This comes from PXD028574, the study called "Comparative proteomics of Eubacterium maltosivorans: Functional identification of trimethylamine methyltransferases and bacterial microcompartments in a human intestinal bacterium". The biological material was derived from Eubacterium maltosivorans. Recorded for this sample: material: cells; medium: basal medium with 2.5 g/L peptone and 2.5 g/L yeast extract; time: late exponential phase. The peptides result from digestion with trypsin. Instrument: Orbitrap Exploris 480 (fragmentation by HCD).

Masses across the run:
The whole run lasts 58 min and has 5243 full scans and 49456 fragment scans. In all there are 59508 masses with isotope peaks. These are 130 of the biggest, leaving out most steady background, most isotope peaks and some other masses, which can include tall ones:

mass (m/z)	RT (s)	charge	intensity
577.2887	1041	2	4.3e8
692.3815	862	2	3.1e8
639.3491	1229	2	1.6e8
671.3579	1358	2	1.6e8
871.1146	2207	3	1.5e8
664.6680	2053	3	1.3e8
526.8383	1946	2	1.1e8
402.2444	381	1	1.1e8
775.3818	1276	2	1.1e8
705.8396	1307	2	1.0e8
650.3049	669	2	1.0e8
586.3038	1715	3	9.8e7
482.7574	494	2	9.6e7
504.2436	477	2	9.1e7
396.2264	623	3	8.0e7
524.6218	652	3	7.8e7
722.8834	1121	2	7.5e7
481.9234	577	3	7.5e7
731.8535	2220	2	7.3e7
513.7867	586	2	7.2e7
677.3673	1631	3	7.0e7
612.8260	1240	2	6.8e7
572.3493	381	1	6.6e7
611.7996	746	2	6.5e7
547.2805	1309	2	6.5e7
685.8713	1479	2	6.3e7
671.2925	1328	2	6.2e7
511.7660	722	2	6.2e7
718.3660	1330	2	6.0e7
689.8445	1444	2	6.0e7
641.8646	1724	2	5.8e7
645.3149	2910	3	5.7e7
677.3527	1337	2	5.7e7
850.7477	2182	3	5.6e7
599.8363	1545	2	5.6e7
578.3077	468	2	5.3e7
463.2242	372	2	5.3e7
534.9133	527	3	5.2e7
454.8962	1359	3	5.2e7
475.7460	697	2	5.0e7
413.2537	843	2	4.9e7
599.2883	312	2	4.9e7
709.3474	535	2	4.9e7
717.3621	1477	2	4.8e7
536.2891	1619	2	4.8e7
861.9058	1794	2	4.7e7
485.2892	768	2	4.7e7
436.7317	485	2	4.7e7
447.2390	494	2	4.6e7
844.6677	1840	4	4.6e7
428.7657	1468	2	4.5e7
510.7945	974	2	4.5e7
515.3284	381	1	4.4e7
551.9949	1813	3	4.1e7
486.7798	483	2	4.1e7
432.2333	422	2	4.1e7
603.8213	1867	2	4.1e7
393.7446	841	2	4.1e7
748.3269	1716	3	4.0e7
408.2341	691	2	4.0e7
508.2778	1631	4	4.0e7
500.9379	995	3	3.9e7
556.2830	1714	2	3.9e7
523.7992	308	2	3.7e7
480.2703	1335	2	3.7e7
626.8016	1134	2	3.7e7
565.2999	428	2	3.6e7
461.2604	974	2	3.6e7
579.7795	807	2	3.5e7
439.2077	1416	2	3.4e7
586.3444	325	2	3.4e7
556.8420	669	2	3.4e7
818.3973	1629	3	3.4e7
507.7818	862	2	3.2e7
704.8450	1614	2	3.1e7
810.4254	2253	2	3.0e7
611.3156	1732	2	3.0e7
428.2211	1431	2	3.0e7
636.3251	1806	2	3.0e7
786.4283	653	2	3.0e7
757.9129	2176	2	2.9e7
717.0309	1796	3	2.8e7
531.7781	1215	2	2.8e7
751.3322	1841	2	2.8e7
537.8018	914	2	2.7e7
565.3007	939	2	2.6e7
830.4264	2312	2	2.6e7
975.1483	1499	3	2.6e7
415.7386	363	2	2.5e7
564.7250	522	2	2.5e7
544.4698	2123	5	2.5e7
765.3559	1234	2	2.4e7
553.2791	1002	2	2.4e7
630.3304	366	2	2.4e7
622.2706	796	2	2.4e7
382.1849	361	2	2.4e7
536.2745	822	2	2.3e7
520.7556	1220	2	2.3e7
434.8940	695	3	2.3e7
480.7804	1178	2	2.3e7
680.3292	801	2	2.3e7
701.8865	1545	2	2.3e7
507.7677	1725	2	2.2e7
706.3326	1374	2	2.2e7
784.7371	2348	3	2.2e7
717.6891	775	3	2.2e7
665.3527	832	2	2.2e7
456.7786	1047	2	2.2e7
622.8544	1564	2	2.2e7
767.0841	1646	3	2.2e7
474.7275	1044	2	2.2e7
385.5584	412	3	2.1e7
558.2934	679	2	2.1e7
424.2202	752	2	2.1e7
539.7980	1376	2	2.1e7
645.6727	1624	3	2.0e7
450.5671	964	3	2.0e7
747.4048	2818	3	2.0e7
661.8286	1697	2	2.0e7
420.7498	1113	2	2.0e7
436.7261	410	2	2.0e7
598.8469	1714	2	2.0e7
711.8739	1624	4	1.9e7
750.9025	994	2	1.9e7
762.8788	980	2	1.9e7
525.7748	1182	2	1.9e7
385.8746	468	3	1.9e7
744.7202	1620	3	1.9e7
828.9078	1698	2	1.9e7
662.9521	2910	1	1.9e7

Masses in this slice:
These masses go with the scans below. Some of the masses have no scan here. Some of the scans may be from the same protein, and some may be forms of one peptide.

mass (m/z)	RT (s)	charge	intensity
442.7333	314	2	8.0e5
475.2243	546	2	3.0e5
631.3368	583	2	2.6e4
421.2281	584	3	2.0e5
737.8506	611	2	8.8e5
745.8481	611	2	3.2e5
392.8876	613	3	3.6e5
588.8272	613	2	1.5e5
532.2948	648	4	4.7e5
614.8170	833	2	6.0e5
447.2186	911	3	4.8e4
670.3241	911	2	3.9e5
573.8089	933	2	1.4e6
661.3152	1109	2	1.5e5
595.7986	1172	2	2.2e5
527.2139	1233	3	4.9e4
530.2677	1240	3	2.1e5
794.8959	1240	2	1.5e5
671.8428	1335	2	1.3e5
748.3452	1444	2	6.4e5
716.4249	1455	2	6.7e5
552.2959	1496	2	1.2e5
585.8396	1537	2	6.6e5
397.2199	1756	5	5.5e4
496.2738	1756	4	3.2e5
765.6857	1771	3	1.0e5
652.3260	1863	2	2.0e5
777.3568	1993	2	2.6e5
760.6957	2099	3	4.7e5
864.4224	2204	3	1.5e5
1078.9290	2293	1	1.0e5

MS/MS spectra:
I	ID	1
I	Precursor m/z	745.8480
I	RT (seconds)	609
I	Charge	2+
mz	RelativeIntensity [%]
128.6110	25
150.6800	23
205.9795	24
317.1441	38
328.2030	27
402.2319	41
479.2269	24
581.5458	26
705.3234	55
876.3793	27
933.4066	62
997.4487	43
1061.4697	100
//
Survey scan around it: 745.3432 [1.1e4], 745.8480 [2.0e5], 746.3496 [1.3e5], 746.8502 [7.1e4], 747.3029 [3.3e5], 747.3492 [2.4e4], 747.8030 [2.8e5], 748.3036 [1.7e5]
Likeliest peptide: TTGGLGAGGNPEM[+15.9949]GQK
Assignment confidence: good, 90%
Assignments: {"y4": 479.2269, "y6": 705.3234, "y8": 876.3793, "y9": 933.4066, "y11": 1061.4697, "b4": 317.1441}

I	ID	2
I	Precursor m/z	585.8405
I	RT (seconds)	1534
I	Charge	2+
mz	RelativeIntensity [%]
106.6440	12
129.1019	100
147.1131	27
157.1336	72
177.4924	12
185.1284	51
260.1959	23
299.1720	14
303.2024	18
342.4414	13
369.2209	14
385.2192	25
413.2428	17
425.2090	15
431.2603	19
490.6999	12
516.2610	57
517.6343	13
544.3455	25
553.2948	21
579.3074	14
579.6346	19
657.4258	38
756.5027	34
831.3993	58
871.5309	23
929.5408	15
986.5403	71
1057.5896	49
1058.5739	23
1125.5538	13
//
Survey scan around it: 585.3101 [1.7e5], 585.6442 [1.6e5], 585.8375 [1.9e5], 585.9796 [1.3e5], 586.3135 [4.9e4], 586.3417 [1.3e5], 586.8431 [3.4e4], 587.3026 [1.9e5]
Likeliest peptide: LADDVLLQGVK
Assignment confidence: firm, 99%
Assignments: {"y1": 147.1131, "y3": 303.2024, "y4": 431.2603, "y5": 544.3455, "y6": 657.4258, "y7": 756.5027, "y8": 871.5309, "y9": 986.5403, "y10": 1057.5896, "b2": 185.1284, "y1-H2O": 129.1019, "a2": 157.1336, "LQG internal": 299.1720}

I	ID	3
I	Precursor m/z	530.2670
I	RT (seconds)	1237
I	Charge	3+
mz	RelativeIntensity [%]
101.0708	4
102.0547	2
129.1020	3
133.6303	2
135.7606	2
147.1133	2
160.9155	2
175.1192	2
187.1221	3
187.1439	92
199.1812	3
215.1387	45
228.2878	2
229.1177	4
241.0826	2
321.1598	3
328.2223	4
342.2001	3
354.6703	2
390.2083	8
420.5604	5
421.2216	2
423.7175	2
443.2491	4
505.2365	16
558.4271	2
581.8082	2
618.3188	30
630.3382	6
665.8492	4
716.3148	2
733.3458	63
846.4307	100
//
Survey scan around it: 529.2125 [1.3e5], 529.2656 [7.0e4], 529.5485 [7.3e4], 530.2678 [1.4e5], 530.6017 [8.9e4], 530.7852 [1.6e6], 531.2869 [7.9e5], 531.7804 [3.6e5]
Likeliest peptide: EEAPNDEVSKLVMK
Assignment confidence: good, 85%
Close rivals: something else [speculative, 15%]
Assignments: {"y1": 147.1133, "y10 2+": 581.8082, "y11 2+": 630.3382, "y11 3+": 420.5604, "y12 2+": 665.8492, "y1-H2O": 129.1020, "b2-H2O": 241.0826, "a1": 102.0547}
Looks chimeric with: TLLDIDNTR, 2+, precursor 530.78. Ions: y1 175.1192, b2 215.1387, b3 328.2223, y3 390.2083, b4 443.2491, y4 505.2365, y5 618.3188, y6 733.3458, y7 846.4307

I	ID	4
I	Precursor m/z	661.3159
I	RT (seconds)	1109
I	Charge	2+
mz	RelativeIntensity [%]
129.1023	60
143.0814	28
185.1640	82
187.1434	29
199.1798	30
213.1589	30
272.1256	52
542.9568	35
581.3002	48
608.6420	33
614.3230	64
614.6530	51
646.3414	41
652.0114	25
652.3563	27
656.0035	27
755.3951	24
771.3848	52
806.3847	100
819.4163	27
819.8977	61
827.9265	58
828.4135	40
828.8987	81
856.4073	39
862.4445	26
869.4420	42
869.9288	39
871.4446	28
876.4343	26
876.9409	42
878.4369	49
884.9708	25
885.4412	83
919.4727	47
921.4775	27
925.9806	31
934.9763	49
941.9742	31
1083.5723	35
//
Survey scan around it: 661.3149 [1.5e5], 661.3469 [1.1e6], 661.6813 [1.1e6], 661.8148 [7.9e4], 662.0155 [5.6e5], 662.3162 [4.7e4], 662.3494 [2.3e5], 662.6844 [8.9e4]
Likeliest peptide: AAEMIC[+71.0371]DAVATR
Assignment confidence: speculative, 35%
Close rivals: something else [fair, 65%]
Assignments: {"y7": 806.3847, "y8": 919.4727, "b2": 143.0814, "b3": 272.1256, "y6-H2O": 614.3230}

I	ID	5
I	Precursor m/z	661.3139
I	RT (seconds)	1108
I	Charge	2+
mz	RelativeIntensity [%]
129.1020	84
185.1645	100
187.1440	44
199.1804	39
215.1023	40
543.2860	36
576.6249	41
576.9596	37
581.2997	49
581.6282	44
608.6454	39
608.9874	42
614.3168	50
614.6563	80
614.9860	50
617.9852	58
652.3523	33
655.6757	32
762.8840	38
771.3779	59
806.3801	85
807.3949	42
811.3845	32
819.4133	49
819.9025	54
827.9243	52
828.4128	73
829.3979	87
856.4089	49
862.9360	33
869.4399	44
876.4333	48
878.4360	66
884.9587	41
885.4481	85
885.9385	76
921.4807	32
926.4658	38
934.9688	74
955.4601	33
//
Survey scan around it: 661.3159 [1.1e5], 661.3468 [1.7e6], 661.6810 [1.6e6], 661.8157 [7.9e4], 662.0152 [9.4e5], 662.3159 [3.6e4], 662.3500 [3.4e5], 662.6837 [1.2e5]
Likeliest peptide: AAEMIC[+71.0371]DAVATR
Assignment confidence: speculative, 35%
Close rivals: something else [fair, 65%]
Assignments: {"y7": 806.3801, "y6-H2O": 614.3168}

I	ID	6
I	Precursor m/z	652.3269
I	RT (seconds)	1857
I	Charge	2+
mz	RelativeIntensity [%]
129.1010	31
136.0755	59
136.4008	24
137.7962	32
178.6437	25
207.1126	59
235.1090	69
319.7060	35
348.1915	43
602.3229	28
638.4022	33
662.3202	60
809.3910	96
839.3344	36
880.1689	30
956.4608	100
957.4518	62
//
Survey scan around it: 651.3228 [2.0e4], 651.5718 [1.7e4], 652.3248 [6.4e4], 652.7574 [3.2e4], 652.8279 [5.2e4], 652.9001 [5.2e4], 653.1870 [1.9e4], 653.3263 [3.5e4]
Likeliest peptide: SFIFFTNNASR
Assignment confidence: good, 90%
Assignments: {"y6": 662.3202, "y7": 809.3910, "y8": 956.4608, "b2": 235.1090, "b3": 348.1915, "a2": 207.1126}

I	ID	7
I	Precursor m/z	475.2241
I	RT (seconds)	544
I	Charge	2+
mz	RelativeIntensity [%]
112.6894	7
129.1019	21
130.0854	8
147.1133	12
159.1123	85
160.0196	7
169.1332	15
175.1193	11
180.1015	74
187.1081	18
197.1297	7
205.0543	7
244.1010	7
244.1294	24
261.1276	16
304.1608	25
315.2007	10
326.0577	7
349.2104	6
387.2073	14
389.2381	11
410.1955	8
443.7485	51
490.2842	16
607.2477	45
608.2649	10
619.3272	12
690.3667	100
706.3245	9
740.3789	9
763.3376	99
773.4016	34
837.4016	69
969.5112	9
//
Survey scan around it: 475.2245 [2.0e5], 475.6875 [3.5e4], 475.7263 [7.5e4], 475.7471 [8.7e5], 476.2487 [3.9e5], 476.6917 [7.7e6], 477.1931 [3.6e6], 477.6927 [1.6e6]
Likeliest peptide: SVGVMGDER
Assignment confidence: firm, 99%
Assignments: {"y1": 175.1193, "y2": 304.1608, "y5": 607.2477, "y6": 706.3245, "y7": 763.3376, "b2": 187.1081, "b3": 244.1294, "a2": 159.1123, "VGVM internal": 387.2073}
Looks chimeric with: IM[+15.9949]AETLEK, 2+, precursor 475.75. Ions: y1 147.1133, b2 261.1276, y3 389.2381, y4 490.2842, y5 619.3272, y6 690.3667, y7 837.4016

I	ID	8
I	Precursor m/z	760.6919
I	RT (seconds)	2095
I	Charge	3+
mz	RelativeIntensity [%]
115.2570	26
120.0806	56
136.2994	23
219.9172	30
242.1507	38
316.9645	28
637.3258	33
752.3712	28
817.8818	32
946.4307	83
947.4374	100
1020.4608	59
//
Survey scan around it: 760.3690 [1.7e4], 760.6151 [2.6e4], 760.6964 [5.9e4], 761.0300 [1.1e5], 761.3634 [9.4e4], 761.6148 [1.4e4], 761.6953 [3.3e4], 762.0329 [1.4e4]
Likeliest peptide: AGIFGAEAWSEEMRQDIQNK
Assignment confidence: tentative, 60%
Close rivals: something else [tentative, 40%]
Assignments: {"y13 2+": 817.8818, "b3": 242.1507, "b17 2+": 946.4307, "imm F": 120.0806}

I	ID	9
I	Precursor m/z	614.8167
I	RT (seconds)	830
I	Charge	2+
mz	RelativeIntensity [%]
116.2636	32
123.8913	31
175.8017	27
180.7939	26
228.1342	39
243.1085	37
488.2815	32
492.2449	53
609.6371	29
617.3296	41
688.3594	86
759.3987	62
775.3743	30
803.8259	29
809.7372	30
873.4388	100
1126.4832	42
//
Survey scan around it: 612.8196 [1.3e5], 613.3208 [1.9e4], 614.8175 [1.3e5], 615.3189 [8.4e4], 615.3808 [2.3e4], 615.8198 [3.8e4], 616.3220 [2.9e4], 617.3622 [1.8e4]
Likeliest peptide: LNQNAAEALER
Assignment confidence: firm, 99%
Assignments: {"y4": 488.2815, "y5": 617.3296, "y6": 688.3594, "y7": 759.3987, "y8": 873.4388, "b2": 228.1342, "y9-H2O 2+": 492.2449, "NQ internal": 243.1085}

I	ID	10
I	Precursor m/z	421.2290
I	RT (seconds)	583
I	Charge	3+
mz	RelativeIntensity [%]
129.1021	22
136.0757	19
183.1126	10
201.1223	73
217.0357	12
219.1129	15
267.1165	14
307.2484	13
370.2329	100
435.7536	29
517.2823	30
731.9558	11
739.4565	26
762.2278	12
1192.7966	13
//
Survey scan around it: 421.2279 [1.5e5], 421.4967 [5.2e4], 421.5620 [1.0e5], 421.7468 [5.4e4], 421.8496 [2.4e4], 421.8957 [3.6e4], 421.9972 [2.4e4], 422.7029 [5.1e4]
Likeliest peptide: DLYMPGKKPGR
Assignment confidence: good, 90%
Assignments: {"y7": 739.4565, "y7 2+": 370.2329, "y8 2+": 435.7536, "y9 2+": 517.2823, "a2": 201.1223, "imm Y": 136.0757}

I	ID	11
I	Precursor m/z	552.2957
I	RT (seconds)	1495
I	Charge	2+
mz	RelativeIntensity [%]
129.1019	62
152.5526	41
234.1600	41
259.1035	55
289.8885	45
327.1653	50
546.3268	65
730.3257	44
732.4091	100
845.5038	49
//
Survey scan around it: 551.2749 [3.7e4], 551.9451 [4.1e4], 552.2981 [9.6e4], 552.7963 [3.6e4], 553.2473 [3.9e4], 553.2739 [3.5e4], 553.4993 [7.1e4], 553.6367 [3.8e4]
Likeliest peptide: SNGIWTALNK
Assignment confidence: good, 90%
Assignments: {"y5": 546.3268, "y6": 732.4091, "y7": 845.5038, "b3": 259.1035, "y1-H2O": 129.1019}

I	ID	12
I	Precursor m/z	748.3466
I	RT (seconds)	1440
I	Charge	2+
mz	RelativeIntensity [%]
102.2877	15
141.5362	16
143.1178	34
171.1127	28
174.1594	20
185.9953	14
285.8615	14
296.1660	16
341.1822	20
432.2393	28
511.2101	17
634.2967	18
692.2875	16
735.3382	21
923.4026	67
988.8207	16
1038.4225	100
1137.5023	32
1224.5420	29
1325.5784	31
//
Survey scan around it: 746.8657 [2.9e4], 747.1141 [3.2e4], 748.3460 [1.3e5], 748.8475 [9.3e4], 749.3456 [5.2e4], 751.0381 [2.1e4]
Likeliest peptide: AVTSVDGMTSDWAR
Assignment confidence: firm, 99%
Assignments: {"y3": 432.2393, "y5": 634.2967, "y6": 735.3382, "y8": 923.4026, "y9": 1038.4225, "y10": 1137.5023, "y11": 1224.5420, "y12": 1325.5784, "b2": 171.1127, "y9-NH3 2+": 511.2101, "b4-H2O": 341.1822, "a2": 143.1178}

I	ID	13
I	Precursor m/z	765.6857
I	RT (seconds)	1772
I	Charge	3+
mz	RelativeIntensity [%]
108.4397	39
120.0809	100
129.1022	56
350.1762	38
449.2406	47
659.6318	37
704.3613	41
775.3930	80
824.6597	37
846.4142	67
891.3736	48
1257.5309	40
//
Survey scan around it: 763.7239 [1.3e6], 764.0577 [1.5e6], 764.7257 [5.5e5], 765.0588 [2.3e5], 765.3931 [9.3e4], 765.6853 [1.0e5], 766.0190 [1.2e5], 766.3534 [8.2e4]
Likeliest peptide: TTFVDPDDPANFEAAVNENTK
Assignment confidence: good, 90%
Assignments: {"y6": 704.3613, "y7": 775.3930, "b3": 350.1762, "b4": 449.2406, "b8": 891.3736, "y1-H2O": 129.1022, "imm F": 120.0809}

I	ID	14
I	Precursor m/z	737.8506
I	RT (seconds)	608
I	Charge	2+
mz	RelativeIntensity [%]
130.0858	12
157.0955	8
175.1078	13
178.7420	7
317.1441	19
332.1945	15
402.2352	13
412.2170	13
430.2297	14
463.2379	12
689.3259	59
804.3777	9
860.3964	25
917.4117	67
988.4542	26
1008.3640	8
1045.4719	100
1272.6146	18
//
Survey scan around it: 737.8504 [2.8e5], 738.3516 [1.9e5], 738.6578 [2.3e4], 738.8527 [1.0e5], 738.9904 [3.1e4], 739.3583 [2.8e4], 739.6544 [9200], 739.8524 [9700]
Compared with scan 1, this peptide measures about 15.99 Da lighter. Shared peaks include that scan's b4. Shifted by that mass: scan 1's y4 to 463.2379, y6 to 689.3259, y8 to 860.3964, y9 to 917.4117, y11 to 1045.4719.
Likeliest peptide: TTGGLGAGGNPEMGQK
Assignment confidence: firm, 99%
Assignments: {"y3": 332.1945, "y4": 463.2379, "y6": 689.3259, "y8": 860.3964, "y9": 917.4117, "y10": 988.4542, "y11": 1045.4719, "y14": 1272.6146, "b4": 317.1441, "b5": 430.2297, "y1-NH3": 130.0858, "b5-H2O": 412.2170, "a2": 175.1078, "a5": 402.2352}

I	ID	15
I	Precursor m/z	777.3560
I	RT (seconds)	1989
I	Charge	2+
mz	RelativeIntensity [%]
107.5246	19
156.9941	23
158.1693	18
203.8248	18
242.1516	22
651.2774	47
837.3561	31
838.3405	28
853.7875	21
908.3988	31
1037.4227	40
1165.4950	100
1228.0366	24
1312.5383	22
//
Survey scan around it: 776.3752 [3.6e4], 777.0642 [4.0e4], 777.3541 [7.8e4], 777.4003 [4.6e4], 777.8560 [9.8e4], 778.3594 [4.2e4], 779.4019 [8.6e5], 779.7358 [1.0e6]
Likeliest peptide: AGIFGAEAWSEEMR
Assignment confidence: good, 90%
Assignments: {"y5": 651.2774, "y6": 837.3561, "y7": 908.3988, "y8": 1037.4227, "y10": 1165.4950, "y11": 1312.5383, "b3": 242.1516}

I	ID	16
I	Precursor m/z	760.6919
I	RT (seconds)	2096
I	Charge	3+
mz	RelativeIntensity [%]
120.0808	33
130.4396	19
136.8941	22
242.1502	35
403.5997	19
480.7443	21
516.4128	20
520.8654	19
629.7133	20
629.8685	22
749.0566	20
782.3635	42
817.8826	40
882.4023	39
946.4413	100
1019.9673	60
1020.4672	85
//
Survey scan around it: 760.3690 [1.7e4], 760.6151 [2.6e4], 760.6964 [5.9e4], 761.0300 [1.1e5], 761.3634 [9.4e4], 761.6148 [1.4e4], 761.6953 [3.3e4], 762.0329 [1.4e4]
Likeliest peptide: AGIFGAEAWSEEMRQDIQNK
Assignment confidence: good, 90%
Assignments: {"y12 2+": 782.3635, "y13 2+": 817.8826, "y14 2+": 882.4023, "y17 2+": 1019.9673, "b3": 242.1502, "b17 2+": 946.4413, "imm F": 120.0808, "y17 2+ 13C": 1020.4672}

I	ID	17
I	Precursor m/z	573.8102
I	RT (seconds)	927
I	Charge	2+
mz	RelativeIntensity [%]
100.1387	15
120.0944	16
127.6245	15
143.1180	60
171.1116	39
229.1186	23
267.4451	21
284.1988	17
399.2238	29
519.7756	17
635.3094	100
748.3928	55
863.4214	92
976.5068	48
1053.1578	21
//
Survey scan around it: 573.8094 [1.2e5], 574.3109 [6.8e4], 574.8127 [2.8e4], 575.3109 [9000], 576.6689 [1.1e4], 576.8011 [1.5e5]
Likeliest peptide: AVIDIGTNSTR
Assignment confidence: good, 90%
Assignments: {"y6": 635.3094, "y7": 748.3928, "y8": 863.4214, "y9": 976.5068, "b2": 171.1116, "b3": 284.1988, "b4": 399.2238, "a2": 143.1180, "ID internal": 229.1186}

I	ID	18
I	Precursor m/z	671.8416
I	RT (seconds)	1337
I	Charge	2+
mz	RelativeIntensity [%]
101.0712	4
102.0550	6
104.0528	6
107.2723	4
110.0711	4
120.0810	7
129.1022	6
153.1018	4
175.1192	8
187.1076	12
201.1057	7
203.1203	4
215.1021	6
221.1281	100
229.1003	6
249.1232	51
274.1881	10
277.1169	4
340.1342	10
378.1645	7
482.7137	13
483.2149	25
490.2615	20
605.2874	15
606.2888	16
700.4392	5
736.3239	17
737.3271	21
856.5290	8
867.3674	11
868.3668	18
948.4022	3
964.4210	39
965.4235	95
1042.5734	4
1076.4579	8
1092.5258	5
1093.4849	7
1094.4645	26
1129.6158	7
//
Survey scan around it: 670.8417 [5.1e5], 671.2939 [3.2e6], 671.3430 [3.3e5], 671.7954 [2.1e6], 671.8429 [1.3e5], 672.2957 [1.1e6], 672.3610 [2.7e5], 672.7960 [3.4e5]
Likeliest peptide: unidentified
Some peaks fit a peptide that may have been co-isolated: TFEPMMDSEVR, 2+, precursor 671.29. Ions: y1 175.1192, b2 249.1232, y2 274.1881, b3 378.1645, y4 490.2615, y5 605.2874, y7 867.3674, y8 964.4210

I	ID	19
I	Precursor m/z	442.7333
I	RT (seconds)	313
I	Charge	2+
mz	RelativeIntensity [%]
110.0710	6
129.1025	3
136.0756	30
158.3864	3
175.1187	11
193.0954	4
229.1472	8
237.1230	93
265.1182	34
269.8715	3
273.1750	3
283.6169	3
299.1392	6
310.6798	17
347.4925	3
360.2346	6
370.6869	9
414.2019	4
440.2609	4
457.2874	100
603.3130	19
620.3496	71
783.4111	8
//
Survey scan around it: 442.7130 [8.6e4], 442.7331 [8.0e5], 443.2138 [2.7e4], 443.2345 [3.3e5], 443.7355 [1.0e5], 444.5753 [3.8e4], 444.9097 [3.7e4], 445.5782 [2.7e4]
Likeliest peptide: TYYPGKR
Assignment confidence: firm, 99%
Assignments: {"y1": 175.1187, "y3": 360.2346, "y4": 457.2874, "y4 2+": 229.1472, "y5": 620.3496, "y5 2+": 310.6798, "y6": 783.4111, "b2": 265.1182, "y4-NH3": 440.2609, "a2": 237.1230, "imm Y": 136.0756}

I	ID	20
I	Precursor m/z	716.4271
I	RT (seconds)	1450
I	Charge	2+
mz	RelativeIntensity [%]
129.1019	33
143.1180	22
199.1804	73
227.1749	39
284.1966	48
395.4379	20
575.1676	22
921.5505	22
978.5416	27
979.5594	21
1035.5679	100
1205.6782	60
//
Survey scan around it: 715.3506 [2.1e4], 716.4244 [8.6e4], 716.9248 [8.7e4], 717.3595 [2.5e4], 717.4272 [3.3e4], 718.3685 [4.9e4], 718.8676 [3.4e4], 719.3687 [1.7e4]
Likeliest peptide: LIGIGGTATTVSTIK
Assignment confidence: good, 90%
Assignments: {"y10": 978.5416, "y11": 1035.5679, "y13": 1205.6782, "b2": 227.1749, "b3": 284.1966, "y1-H2O": 129.1019, "a2": 199.1804}

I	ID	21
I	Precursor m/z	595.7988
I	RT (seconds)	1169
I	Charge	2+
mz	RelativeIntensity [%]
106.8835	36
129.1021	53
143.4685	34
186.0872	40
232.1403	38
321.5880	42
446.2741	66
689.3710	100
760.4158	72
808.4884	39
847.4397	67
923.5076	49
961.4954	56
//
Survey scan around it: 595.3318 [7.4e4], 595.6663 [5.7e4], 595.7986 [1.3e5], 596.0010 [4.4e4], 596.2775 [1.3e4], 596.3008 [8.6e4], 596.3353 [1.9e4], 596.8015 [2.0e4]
Likeliest peptide: ASANSAGWLTGR
Assignment confidence: firm, 99%
Assignments: {"y2": 232.1403, "y4": 446.2741, "y6": 689.3710, "y7": 760.4158, "y8": 847.4397, "y9": 961.4954, "AN internal": 186.0872}

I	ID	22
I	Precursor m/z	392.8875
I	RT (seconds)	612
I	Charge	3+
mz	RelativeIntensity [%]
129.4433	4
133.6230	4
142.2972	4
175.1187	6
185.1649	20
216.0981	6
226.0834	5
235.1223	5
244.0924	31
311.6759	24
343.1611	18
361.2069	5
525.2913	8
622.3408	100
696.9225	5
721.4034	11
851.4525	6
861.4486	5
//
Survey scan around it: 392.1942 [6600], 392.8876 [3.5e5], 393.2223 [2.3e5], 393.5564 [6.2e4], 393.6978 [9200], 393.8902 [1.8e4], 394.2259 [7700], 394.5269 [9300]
Likeliest peptide: IVNEVPHVNR
Assignment confidence: good, 90%
Assignments: {"y1": 175.1187, "y4": 525.2913, "y5": 622.3408, "y5 2+": 311.6759, "y6": 721.4034, "y6 2+": 361.2069, "a2": 185.1649, "NE-CO internal": 216.0981, "NE-H2O internal": 226.0834, "NE internal": 244.0924, "VNE internal": 343.1611}

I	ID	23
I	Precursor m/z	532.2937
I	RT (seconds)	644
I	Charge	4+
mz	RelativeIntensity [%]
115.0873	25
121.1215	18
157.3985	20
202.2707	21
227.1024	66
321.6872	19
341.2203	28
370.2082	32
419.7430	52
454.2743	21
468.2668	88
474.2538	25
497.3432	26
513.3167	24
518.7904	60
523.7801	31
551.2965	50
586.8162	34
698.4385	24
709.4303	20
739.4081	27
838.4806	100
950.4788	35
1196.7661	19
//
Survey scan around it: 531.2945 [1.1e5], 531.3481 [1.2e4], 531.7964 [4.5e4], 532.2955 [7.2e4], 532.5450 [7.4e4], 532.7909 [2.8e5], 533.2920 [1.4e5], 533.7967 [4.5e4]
Likeliest peptide: KAAILNSANAAAANTAAKPETK
Assignment confidence: tentative, 60%
Close rivals: something else [tentative, 40%]
Assignments: {"y4": 474.2538, "y11 2+": 551.2965, "y12 2+": 586.8162, "b5": 497.3432}

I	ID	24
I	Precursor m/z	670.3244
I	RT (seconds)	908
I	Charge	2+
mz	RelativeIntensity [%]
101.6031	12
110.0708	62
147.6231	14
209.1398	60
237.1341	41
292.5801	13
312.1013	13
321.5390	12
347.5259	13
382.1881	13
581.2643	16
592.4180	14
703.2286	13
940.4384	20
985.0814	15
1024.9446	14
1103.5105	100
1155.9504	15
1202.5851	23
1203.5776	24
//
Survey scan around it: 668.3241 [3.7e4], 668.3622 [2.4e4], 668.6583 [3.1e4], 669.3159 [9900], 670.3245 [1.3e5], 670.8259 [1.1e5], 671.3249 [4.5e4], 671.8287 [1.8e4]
Likeliest peptide: HVYENVPYYR
Assignment confidence: good, 90%
Assignments: {"y7": 940.4384, "y8": 1103.5105, "y9": 1202.5851, "b2": 237.1341, "y4-NH3": 581.2643, "b3-H2O": 382.1881, "a2": 209.1398, "imm H": 110.0708}

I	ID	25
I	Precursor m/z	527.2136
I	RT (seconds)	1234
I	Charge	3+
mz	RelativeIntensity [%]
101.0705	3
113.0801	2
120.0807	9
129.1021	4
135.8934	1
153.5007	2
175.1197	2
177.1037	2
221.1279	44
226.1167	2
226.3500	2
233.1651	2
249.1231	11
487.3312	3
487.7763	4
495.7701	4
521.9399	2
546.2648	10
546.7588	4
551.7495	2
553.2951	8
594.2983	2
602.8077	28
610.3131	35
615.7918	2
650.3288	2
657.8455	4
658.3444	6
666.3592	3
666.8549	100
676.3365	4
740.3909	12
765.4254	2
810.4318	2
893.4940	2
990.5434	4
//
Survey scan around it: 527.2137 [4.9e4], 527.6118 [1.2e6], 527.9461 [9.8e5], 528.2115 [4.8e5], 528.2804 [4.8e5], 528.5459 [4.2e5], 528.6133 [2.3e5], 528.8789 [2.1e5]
Likeliest peptide: none found

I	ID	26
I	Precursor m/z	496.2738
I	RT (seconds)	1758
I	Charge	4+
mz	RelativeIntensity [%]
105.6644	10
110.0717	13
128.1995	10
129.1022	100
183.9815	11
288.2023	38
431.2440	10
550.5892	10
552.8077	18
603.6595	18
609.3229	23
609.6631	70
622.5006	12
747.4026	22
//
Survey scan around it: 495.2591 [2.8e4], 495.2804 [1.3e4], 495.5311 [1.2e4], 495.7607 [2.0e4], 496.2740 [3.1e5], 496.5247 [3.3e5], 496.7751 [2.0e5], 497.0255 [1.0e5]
Likeliest peptide: GVDDLHKLPFLTKDDLR
Assignment confidence: good, 85%
Close rivals: something else [speculative, 15%]
Assignments: {"y2": 288.2023, "y6": 747.4026, "y9 2+": 552.8077, "y15 3+": 609.3229, "a2": 129.1022, "imm H": 110.0717}

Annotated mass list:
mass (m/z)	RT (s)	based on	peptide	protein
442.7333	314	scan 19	TYYPGKR	HAD-IIA family hydrolase (A0A4P9C9Z1)
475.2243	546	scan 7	SVGVMGDER	guaA
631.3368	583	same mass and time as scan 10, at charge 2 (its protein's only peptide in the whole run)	DLYMPGKKPGR	Transcriptional regulator (A0A4P9CA54) (rests on one peptide)
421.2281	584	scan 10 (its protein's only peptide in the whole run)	DLYMPGKKPGR	Transcriptional regulator (A0A4P9CA54) (rests on one peptide)
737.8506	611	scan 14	TTGGLGAGGNPEMGQK	ftsZ
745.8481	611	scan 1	TTGGLGAGGNPEM[+15.9949]GQK	ftsZ
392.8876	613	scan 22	IVNEVPHVNR	guaA
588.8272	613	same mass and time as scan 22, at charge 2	IVNEVPHVNR	guaA
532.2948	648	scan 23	KAAILNSANAAAANTAAKPETK (uncertain)	ftsZ, if the peptide is right
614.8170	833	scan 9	LNQNAAEALER	Ppx/GppA family phosphatase (A0A4P9C7I8)
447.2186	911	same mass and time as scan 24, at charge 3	HVYENVPYYR	Phenylacetate-coenzyme A ligase (A0A4P9CBC2)
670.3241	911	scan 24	HVYENVPYYR	Phenylacetate-coenzyme A ligase (A0A4P9CBC2)
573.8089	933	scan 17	AVIDIGTNSTR	Ppx/GppA family phosphatase (A0A4P9C7I8)
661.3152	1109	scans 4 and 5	AAEMIC[+71.0371]DAVATR (only a guess)	Polysaccharide deacetylase (A0A4P9C942), if the peptide is right
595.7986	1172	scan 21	ASANSAGWLTGR	Polysaccharide deacetylase (A0A4P9C942)
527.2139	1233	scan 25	unassigned	-
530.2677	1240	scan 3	EEAPNDEVSKLVMK	-
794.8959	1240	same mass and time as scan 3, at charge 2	EEAPNDEVSKLVMK	-
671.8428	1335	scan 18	unassigned	-
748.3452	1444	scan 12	AVTSVDGMTSDWAR	guaA
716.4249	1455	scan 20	LIGIGGTATTVSTIK	Ppx/GppA family phosphatase (A0A4P9C7I8)
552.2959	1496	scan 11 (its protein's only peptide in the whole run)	SNGIWTALNK	TetR/AcrR family transcriptional regulator (A0A4P9CFA7) (rests on one peptide)
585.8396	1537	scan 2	LADDVLLQGVK	ftsZ
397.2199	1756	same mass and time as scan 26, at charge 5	GVDDLHKLPFLTKDDLR	Phenylacetate-coenzyme A ligase (A0A4P9CBC2)
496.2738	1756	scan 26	GVDDLHKLPFLTKDDLR	Phenylacetate-coenzyme A ligase (A0A4P9CBC2)
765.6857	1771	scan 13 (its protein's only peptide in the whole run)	TTFVDPDDPANFEAAVNENTK	O-acetylhomoserine aminocarboxypropyltransferase/cysteine synthase (A0A4P9C9W3) (rests on one peptide)
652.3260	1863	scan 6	SFIFFTNNASR	HAD-IIA family hydrolase (A0A4P9C9Z1)
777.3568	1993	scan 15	AGIFGAEAWSEEMR	Phenylacetate-coenzyme A ligase (A0A4P9CBC2)
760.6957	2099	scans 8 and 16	AGIFGAEAWSEEMRQDIQNK	Phenylacetate-coenzyme A ligase (A0A4P9CBC2)
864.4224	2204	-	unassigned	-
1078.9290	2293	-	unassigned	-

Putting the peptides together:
- Scans 1, 2 and 14: 2 peptides of Cell division protein FtsZ (ftsZ, A0A2A5T9U2). These scans cover residues 65-80 and 185-195 of its 364 residues. Scan 23 may belong here too.
- Scans 6 and 19: 2 peptides of HAD-IIA family hydrolase (CPZ25_014110, A0A4P9C9Z1). These scans cover residues 46-56 and 90-96 of its 264 residues.
- Scans 7, 12 and 22: 3 peptides of GMP synthase [glutamine-hydrolyzing] (guaA, A0A4P9C9D4). These scans cover residues 443-451, 461-474 and 487-496 of its 512 residues.
- Scans 9, 17 and 20: 3 peptides of Ppx/GppA family phosphatase (CPZ25_009185, A0A4P9C7I8). These scans cover residues 15-25, 190-200 and 213-227 of its 317 residues.
- Scans 15, 16, 24 and 26: 4 peptides of Phenylacetate-coenzyme A ligase (CPZ25_016755, A0A4P9CBC2). These scans cover residues 31-40, 55-71 and 207-226 of its 433 residues. Scan 8 may belong here too.